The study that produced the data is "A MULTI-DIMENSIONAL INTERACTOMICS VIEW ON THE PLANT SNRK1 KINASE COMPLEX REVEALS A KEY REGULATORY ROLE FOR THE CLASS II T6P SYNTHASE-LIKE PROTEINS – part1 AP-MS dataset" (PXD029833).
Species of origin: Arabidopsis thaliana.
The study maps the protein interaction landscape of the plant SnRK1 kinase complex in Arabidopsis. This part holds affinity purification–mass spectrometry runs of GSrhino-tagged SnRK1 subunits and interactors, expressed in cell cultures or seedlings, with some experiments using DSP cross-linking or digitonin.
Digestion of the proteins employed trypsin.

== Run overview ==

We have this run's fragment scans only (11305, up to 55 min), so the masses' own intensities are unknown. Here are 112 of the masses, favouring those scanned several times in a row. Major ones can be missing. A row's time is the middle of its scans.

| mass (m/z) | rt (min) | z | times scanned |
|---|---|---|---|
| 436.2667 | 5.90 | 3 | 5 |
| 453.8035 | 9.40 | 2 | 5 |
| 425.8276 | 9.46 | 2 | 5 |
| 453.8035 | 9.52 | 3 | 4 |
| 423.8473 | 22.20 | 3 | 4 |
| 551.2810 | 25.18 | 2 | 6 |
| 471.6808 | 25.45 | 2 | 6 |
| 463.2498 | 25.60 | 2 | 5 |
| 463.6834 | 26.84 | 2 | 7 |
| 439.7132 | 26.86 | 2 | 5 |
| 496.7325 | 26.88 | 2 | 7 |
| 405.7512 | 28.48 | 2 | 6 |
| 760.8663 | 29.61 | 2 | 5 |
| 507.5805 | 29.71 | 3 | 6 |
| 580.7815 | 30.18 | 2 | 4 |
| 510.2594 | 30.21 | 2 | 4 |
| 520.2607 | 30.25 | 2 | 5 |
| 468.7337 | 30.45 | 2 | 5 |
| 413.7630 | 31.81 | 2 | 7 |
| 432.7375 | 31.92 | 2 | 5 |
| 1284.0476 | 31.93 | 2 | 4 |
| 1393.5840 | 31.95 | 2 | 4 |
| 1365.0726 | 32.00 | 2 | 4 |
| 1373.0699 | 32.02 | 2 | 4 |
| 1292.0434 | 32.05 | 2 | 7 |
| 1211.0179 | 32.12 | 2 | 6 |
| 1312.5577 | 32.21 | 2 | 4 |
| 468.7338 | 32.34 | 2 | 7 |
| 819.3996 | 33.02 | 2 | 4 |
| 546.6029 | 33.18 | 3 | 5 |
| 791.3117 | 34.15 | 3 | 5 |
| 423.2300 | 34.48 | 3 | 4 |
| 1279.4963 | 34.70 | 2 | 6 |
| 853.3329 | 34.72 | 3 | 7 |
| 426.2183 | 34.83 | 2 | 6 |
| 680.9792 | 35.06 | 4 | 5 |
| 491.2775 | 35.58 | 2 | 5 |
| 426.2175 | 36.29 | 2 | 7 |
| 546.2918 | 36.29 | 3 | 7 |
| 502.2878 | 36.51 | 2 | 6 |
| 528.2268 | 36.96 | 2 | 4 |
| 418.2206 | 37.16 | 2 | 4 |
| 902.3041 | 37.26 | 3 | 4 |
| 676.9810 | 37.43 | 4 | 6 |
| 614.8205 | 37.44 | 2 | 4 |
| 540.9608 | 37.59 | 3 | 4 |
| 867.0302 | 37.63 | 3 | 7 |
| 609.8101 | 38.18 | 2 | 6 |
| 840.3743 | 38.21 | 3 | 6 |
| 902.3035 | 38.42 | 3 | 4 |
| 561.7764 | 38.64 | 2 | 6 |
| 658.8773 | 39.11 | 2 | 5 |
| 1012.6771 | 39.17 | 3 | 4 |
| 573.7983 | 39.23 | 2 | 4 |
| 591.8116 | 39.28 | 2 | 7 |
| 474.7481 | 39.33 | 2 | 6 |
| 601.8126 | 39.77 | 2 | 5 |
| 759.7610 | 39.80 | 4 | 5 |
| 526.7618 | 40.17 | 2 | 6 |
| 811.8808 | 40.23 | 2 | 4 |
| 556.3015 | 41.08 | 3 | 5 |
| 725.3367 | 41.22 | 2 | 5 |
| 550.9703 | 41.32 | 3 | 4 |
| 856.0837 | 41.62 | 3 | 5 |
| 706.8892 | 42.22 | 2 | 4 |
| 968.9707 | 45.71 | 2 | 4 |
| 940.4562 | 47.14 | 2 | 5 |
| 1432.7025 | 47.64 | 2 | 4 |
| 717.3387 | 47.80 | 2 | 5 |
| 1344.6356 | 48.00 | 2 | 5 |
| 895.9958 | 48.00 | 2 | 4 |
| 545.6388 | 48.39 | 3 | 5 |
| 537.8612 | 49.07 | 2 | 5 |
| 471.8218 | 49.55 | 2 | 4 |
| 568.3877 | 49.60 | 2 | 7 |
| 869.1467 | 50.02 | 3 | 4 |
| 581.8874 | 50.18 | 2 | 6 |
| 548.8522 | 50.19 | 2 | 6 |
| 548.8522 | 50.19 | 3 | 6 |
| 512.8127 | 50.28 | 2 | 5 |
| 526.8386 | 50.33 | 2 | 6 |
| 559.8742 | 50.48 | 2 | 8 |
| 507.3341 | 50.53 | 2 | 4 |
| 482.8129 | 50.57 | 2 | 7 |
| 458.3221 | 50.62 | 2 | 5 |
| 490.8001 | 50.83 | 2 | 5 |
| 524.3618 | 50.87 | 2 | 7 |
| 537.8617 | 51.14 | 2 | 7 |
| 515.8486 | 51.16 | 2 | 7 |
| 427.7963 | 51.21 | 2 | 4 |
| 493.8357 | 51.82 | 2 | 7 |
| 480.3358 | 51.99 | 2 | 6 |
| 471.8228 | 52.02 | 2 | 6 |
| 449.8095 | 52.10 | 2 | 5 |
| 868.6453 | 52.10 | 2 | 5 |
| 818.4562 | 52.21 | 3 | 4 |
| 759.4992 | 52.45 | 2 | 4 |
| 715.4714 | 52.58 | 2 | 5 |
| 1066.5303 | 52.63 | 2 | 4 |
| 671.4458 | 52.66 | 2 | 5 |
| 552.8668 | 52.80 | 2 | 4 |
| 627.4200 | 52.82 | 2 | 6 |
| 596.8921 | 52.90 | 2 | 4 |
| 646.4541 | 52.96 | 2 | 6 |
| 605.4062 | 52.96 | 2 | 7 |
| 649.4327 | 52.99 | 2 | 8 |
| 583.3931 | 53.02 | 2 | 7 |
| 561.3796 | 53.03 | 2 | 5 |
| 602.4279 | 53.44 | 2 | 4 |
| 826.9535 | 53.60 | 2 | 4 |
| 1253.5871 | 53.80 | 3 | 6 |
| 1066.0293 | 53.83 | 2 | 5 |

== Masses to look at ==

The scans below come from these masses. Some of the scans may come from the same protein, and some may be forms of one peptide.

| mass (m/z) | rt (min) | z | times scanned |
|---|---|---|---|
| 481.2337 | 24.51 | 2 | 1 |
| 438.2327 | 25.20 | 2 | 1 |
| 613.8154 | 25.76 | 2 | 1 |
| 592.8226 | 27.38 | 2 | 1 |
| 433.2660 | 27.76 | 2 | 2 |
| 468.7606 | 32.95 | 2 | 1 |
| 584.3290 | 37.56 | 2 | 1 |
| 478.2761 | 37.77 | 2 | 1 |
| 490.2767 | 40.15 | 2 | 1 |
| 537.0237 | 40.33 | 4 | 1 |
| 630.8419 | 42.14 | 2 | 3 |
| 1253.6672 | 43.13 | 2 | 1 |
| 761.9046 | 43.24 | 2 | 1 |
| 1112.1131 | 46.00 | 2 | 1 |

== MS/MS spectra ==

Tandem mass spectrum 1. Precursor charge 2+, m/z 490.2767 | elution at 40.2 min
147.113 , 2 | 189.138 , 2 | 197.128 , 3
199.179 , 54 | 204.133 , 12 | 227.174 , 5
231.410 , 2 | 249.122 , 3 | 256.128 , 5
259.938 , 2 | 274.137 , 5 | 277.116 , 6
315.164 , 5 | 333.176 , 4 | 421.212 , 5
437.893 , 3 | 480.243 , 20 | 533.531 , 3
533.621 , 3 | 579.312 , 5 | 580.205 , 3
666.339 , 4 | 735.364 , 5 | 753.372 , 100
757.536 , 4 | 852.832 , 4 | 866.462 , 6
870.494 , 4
Peptide call: LISSVFEGK [99%]
Marked peaks:
147.113	y1
199.179	a2
204.133	y2
227.174	b2
249.122	internal FE-28
256.128	internal SSV-18
274.137	internal SSV
277.116	internal FE
315.164	y3-18
333.176	y3
480.243	y4
579.312	y5
666.339	y6
735.364	y7-18
753.372	y7
866.462	y8

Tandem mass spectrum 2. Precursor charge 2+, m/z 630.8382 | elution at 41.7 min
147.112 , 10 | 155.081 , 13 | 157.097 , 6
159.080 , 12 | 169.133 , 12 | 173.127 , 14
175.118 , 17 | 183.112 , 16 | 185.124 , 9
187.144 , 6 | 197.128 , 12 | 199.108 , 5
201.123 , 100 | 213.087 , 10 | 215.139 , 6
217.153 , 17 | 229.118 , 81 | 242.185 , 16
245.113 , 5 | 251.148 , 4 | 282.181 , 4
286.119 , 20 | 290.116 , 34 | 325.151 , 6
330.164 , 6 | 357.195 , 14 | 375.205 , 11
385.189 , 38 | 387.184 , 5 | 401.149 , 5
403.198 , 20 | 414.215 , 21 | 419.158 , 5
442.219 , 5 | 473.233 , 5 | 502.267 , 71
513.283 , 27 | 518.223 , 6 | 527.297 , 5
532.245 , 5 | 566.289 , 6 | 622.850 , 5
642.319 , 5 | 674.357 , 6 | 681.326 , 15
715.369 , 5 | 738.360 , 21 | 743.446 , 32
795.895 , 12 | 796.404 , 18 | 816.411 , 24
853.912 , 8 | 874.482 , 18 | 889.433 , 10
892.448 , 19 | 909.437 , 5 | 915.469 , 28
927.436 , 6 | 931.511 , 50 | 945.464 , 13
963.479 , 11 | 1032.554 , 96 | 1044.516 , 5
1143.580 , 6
Peptide call: VETGMIKPGMVV [99%]
Marked peaks:
155.081	internal PG
201.123	a2
217.153	y2
229.118	b2
242.185	internal IK
286.119	internal PGM
290.116	internal TGM
330.164	b3
385.189	internal PGMV
387.184	b4
403.198	internal TGMI
414.215	internal KPGM
419.158	internal ETGM
502.267	y5
518.223	b5
743.446	y7
874.482	y8
931.511	y9
1032.554	y10
1044.516	b10
1143.580	b11

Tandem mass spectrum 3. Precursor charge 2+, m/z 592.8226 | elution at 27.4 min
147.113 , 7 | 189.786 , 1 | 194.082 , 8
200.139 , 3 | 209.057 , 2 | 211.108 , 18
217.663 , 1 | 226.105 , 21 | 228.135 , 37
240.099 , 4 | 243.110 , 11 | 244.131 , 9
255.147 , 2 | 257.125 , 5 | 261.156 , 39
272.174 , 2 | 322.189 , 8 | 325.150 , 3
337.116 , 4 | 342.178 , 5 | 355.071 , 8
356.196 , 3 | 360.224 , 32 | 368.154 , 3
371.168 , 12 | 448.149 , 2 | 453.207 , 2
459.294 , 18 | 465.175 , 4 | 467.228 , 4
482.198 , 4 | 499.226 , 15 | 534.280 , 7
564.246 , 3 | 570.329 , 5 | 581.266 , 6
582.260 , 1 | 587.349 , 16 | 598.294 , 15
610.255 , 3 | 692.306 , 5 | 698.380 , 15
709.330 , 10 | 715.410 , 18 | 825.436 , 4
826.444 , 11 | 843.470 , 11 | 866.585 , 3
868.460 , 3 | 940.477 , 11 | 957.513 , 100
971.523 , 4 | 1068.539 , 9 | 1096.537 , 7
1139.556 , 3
Peptide call: VQNQQQVVNK [99%]
Marked peaks:
147.113	y1
200.139	a2
211.108	b2-17
228.135	b2
243.110	internal QN
244.131	y2-17
257.125	internal QQ
261.156	y2
325.150	b3-17
342.178	b3
356.196	internal QQV
360.224	y3
371.168	internal QNQ
453.207	b4-17
459.294	y4
499.226	internal QNQQ
570.329	y5-17
581.266	b5-17
587.349	y5
598.294	b5
698.380	y6-17
709.330	b6-17
715.410	y6
826.444	y7-17
843.470	y7
940.477	y8-17
957.513	y8
1068.539	y9-17

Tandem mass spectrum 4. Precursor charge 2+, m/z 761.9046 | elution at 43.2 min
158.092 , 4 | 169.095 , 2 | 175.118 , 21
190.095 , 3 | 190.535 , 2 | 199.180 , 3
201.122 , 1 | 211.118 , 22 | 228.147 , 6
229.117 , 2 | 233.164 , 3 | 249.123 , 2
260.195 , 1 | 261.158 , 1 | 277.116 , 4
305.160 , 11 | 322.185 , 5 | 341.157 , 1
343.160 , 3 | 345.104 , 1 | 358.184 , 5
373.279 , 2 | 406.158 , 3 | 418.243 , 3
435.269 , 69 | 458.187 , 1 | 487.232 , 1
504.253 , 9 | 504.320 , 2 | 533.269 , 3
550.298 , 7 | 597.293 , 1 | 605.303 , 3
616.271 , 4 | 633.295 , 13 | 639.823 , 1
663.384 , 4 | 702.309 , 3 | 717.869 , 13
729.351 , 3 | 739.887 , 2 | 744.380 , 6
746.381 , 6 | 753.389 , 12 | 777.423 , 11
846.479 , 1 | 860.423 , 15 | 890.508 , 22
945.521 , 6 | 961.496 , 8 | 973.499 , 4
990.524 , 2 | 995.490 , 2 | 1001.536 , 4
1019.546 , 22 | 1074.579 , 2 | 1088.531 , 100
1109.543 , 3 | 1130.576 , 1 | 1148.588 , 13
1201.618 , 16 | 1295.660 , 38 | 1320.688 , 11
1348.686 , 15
Peptide call: ARFEELNIDLFR [99%]
Marked peaks:
158.092	y1-17
175.118	y1
201.122	internal ID-28
211.118	b2-17
228.147	b2
229.117	internal ID
233.164	internal LF-28
249.123	internal FE-28
261.158	internal LF
277.116	internal FE
305.160	y2-17
322.185	y2
343.160	internal NID
358.184	b3-17
406.158	internal FEE
418.243	y3-17
435.269	y3
487.232	b4-17
504.253	b4
533.269	y4-17
550.298	y4
605.303	a5
616.271	b5-17
633.295	b5
639.823	y10-17^2
663.384	y5
717.869	y11-17^2
729.351	b6-17
746.381	b6
753.389	precursor-17^2
777.423	y6
860.423	b7
890.508	y7
973.499	b8
1001.536	y8-18
1019.546	y8
1088.531	b9
1130.576	y9-18
1148.588	y9
1201.618	b10
1295.660	y10
1320.688	a11
1348.686	b11
Likely also present: IITHPNFNGNTLDNDIMLIK (3+, m/z 761.73): y2 260.195, y3 373.279, y4 504.320, y8 961.496, y9 1074.579

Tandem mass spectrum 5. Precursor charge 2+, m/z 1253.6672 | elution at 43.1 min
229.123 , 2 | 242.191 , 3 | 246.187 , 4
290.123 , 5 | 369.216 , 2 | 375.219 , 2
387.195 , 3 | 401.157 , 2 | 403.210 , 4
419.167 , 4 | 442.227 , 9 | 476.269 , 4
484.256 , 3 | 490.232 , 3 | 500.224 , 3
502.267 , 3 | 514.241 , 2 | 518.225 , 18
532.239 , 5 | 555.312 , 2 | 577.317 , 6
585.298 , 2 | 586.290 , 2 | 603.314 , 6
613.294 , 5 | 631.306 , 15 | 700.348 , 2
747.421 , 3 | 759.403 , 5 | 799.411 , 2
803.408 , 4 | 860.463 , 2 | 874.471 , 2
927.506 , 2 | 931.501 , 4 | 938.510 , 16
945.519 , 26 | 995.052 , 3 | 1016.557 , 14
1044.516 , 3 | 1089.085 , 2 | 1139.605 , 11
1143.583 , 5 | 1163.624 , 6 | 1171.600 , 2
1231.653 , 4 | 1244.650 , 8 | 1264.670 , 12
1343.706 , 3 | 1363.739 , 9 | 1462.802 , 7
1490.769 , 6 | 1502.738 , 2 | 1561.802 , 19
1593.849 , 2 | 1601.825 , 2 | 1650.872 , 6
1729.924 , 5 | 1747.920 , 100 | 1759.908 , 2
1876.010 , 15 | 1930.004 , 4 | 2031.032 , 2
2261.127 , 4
Compared with scan 2, the neutral mass is about 1245.66 Da heavier. Recurring here: scan 2's b5, b10 and b11. Shifted by that mass: that scan's y2 to 1462.802 (y14 here), y5 to 1747.920 (y17 here).
Peptide call: VETGMIKPGMVVTFAPTGLTTEVK [99%]
Marked peaks:
375.219	y3
476.269	y4
484.256	internal PGMVV
490.232	a5
518.225	b5
577.317	y5
603.314	a6
613.294	b6-18
631.306	b6
747.421	y7
759.403	b7
874.471	y17^2
927.506	y9-18
938.510	y18^2
945.519	y9
995.052	y19^2
1016.557	y10
1044.516	b10
1089.085	y21^2
1139.605	y22^2
1143.583	b11
1163.624	y11
1171.600	b23-18^2
1244.650	precursor-18^2
1264.670	y12
1343.706	b13
1363.739	y13
1462.802	y14
1490.769	b14
1561.802	b15
1593.849	y15
1650.872	y16
1729.924	y17-18
1747.920	y17
1759.908	b17
1876.010	y18
1930.004	b19
2261.127	b22

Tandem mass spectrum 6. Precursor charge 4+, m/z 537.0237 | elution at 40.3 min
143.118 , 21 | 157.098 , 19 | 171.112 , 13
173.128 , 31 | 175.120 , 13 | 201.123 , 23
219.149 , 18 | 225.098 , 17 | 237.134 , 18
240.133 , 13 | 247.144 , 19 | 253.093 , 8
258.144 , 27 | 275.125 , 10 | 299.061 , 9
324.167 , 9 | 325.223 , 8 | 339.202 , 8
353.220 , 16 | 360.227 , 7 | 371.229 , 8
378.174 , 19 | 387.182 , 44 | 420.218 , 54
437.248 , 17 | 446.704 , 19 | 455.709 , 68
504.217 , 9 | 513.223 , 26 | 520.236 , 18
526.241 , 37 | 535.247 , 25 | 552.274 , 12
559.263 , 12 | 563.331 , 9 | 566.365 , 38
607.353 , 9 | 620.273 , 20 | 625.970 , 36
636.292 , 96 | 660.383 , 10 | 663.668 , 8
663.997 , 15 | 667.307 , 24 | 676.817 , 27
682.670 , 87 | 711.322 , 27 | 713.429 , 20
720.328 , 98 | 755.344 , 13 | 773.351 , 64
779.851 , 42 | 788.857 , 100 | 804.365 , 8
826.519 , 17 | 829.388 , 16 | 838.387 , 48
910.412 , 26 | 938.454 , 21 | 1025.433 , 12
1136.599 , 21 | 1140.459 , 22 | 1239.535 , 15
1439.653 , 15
Peptide call: VGLSIVHSLVDDHHTDSSAR [99%]
Marked peaks:
143.118	internal GL-28
157.098	b2
171.112	internal GL
173.128	internal LS-28
175.120	y1
201.123	internal LS
225.098	internal HS
237.134	internal VH
240.133	internal GLS-18
253.093	internal DH
258.144	internal GLS
275.125	internal HH
324.167	internal VHS
339.202	b4-18
371.229	internal GLSI
378.174	y7-18^2
387.182	y7^2
420.218	y4
437.248	internal SIVH
446.704	y8-18^2
455.709	y8^2
504.217	y9-18^2
513.223	y9^2
526.241	y14^3
535.247	y5
559.263	y15^3
620.273	y11^2
625.970	y17^3
636.292	y6
663.668	y18^3
663.997	y18^3 iso1
676.817	y12^2
682.670	y19^3
711.322	y13-18^2
720.328	y13^2
755.344	y7-18
773.351	y7
779.851	y14-18^2
788.857	y14^2
829.388	y15-18^2
838.387	y15^2
910.412	y8
938.454	y17^2
1025.433	y9
1140.459	y10
1239.535	y11
1439.653	y13

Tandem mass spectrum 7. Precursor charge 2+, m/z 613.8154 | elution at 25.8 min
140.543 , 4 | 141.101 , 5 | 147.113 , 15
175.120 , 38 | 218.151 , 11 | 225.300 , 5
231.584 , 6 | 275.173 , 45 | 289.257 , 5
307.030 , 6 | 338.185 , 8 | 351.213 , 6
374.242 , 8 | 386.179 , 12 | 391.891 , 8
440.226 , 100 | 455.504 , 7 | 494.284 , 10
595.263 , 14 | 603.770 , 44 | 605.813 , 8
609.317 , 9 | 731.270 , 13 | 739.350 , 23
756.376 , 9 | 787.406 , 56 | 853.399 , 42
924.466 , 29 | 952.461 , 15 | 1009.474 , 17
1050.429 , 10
Peptide call: RPAN[Deamidated]GAGNNVGAK [98%]
Marked peaks:
147.113	y1
218.151	y2
275.173	y3
374.242	y4
440.226	b4
739.350	b8
787.406	y9
853.399	b9
924.466	a10
952.461	b10
1009.474	b11

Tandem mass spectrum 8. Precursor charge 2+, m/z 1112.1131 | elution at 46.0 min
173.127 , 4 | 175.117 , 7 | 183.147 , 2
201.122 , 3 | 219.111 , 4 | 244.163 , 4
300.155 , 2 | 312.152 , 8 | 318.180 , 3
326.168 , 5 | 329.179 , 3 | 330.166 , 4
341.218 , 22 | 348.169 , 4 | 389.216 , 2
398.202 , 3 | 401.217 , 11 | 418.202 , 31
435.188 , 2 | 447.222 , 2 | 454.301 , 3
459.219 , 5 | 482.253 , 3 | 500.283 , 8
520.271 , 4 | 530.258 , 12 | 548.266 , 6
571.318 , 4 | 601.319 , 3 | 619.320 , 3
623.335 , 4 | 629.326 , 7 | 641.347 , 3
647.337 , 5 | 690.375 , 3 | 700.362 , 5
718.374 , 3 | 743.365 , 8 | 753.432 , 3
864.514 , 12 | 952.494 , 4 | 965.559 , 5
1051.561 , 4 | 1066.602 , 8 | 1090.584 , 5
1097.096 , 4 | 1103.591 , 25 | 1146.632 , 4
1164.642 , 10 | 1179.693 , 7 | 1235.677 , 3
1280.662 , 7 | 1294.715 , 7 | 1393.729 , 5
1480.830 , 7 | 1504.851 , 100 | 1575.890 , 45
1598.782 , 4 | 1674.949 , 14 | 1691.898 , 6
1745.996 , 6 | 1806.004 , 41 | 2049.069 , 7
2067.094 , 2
Peptide call: ESIFAVAPLDLTTPVDVLPPK at M+1 [90%]
Marked peaks:
173.127	internal SI-28
201.122	internal SI
219.111	internal FA
244.163	y2
300.155	internal TTP
312.152	b3-18
318.180	internal FAV
326.168	internal PLD
330.166	b3
341.218	y3
389.216	internal FAVA
454.301	y4
459.219	b4-18
520.271	a5
530.258	b5-18
548.266	b5
629.326	b6-18
641.347	internal PLDLTT
647.337	b6
690.375	a7
700.362	b7-18
718.374	b7
864.514	y8
965.559	y9
1066.602	y10
1179.693	y11
1294.715	y12
1504.851	y14
1575.890	y15
1674.949	y16
1745.996	y17

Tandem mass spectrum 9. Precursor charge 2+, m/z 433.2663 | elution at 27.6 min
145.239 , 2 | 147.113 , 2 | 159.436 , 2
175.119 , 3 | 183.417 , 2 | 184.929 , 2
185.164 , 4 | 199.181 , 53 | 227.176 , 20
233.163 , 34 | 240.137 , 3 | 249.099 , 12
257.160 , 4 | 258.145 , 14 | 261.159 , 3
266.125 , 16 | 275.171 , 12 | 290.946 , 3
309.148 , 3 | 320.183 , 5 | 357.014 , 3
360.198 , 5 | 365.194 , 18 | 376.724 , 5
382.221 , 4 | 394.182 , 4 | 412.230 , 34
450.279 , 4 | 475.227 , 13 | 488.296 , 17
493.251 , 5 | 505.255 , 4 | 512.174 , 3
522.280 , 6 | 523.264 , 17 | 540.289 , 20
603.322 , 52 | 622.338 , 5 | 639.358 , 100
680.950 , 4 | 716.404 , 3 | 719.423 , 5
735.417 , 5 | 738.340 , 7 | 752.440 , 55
Peptide call: ILVQHQK [99%]
Marked peaks:
147.113	y1
199.181	a2
227.176	b2
257.160	y2-18
258.145	y2-17
266.125	internal QH
275.171	y2
320.183	y5^2
365.194	internal VQH
376.724	y6^2
394.182	internal QHQ
412.230	y3
493.251	internal VQHQ
522.280	y4-18
523.264	y4-17
540.289	y4
639.358	y5
719.423	b6
735.417	y6-17
752.440	y6

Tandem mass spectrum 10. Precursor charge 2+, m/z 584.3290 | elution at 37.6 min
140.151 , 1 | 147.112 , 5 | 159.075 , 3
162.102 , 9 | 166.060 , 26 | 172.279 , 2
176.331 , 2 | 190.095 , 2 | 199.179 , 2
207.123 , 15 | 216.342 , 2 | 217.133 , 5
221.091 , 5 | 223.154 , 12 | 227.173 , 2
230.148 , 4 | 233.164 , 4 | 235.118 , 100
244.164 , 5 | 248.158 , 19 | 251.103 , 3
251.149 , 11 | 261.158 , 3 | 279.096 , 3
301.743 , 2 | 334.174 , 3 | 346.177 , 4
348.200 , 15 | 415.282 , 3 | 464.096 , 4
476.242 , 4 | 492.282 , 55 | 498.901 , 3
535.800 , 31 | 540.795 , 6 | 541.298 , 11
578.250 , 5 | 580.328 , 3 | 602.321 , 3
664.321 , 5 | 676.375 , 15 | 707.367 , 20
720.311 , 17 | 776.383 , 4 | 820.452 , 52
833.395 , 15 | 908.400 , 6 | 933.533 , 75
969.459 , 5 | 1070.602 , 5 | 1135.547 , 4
Peptide call: PHLLSQPFTK [99%]
Marked peaks:
147.112	y1
199.179	internal LL-28
207.123	a2
223.154	internal HL-28
227.173	internal LL
230.148	y2-18
235.118	b2
248.158	y2
251.149	internal HL
346.177	internal PFT
348.200	b3
492.282	y4
535.800	y9^2
602.321	y5-18
676.375	b6
707.367	y6
820.452	y7
933.533	y8
1070.602	y9

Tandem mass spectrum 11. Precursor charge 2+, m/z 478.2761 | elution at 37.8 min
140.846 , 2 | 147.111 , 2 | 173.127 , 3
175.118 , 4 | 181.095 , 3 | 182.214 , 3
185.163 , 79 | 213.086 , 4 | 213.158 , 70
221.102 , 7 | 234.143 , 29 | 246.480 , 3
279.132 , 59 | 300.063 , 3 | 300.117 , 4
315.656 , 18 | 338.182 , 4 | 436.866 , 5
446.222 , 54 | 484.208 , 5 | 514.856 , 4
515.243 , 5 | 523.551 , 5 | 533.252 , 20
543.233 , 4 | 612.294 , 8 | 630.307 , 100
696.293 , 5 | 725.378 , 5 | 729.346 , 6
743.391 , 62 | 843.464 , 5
Peptide call: IVLPSPDSK [99%]
Marked peaks:
147.111	y1
185.163	a2
213.086	internal PD
213.158	b2
234.143	y2
300.117	internal SPD
315.656	y6^2
446.222	y4
515.243	y5-18
533.252	y5
612.294	y6-18
630.307	y6
725.378	y7-18
743.391	y7

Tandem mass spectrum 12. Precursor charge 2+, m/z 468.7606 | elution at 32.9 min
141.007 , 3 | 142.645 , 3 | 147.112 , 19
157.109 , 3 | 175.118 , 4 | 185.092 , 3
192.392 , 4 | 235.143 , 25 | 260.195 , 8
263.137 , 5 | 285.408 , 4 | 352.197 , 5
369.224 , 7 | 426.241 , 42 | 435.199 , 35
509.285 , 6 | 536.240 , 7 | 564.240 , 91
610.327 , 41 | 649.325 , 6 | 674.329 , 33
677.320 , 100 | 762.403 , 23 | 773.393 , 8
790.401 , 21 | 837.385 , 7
Peptide call: RYDEIIK [95%]
Marked peaks:
147.112	y1
260.195	y2
435.199	b3
536.240	a4
564.240	b4
649.325	a5
677.320	b5
762.403	y6-18
790.401	b6

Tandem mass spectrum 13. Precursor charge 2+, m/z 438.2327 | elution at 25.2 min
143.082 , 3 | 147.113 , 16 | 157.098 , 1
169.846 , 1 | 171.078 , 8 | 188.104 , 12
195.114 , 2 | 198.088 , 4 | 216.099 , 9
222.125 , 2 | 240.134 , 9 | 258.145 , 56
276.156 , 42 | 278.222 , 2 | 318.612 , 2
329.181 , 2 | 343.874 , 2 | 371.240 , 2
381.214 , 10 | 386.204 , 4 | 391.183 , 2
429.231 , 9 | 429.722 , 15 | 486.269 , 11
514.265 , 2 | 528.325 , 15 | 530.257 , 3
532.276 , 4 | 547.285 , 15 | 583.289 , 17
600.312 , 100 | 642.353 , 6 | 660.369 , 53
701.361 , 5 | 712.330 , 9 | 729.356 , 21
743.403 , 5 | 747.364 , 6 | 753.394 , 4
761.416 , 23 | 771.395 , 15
Peptide call: NTIRDEK [99%]
Marked peaks:
147.113	y1
188.104	a2
198.088	b2-18
216.099	b2
258.145	y2-18
276.156	y2
329.181	b3
371.240	internal TIR
381.214	y6^2
391.183	y3
429.231	precursor-18^2
429.722	precursor-17^2
486.269	internal TIRD
514.265	internal IRDE
530.257	y4-17
547.285	y4
583.289	b5-17
600.312	b5
642.353	y5-18
660.369	y5
701.361	a6
712.330	b6-17
729.356	b6
743.403	y6-18
761.416	y6

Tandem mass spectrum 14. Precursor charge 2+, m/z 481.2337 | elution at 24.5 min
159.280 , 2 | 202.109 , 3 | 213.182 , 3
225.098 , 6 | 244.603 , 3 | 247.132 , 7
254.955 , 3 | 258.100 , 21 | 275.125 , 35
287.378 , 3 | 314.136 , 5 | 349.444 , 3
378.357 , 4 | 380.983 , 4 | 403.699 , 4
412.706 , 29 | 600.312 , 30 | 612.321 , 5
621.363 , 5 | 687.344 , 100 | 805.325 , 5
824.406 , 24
Peptide call: HHSGPSPSR [90%]
Marked peaks:
225.098	internal HS
247.132	a2
275.125	b2
403.699	y8-18^2
412.706	y8^2
600.312	y6
687.344	y7
824.406	y8

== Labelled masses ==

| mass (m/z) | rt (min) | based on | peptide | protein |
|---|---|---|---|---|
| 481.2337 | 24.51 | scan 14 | HHSGPSPSR | CCHC-type domain-containing protein (A0A654FI58) |
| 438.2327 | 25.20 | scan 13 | NTIRDEK | HSP70-3 (or a close relative) |
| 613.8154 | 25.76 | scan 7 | RPAN[Deamidated]GAGNNVGAK | hypothetical protein (A0A7G2DTN6) |
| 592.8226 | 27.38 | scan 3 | VQNQQQVVNK | hypothetical protein (A0A7G2DTN6) |
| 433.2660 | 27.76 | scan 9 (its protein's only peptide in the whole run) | ILVQHQK | SUF4 (rests on one peptide) |
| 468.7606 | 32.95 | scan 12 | RYDEIIK | A1 (or a close relative) |
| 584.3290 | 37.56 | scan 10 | PHLLSQPFTK | FLZ10 |
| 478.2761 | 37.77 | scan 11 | IVLPSPDSK | FLZ10 |
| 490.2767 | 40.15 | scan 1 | LISSVFEGK | FLZ10 |
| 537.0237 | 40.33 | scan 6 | VGLSIVHSLVDDHHTDSSAR | a variant or close relative of FLZ10 |
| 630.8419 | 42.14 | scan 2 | VETGMIKPGMVV | A1 |
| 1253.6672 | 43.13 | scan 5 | VETGMIKPGMVVTFAPTGLTTEVK | A1 |
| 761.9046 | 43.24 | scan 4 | ARFEELNIDLFR | HSP70-3 |
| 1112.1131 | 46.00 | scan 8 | ESIFAVAPLDLTTPVDVLPPK at M+1 | FLZ10 |

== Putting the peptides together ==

- Scans 1, 6, 8, 10 and 11: 5 peptides of FCS-Like Zinc finger 10 (FLZ10, Q9LYE4) or of its close relatives.
- Scans 2, 5 and 12: 3 peptides of Elongation factor 1-alpha 1 (A1, P0DH99). These scans cover residues 166-172 and 255-278 of its 449 residues. 1 of the peptides could also come from a close relative.
- Scans 3 and 7: 2 peptides of hypothetical protein (AT9943_LOCUS2421, A0A7G2DTN6). These scans cover residues 490-502 and 506-515 of its 576 residues.
- Scans 4 and 13: 2 peptides of Heat shock 70 kDa protein 3 (HSP70-3, O65719). These scans cover residues 306-317 and 557-563 of its 649 residues. 1 of the peptides could also come from a close relative.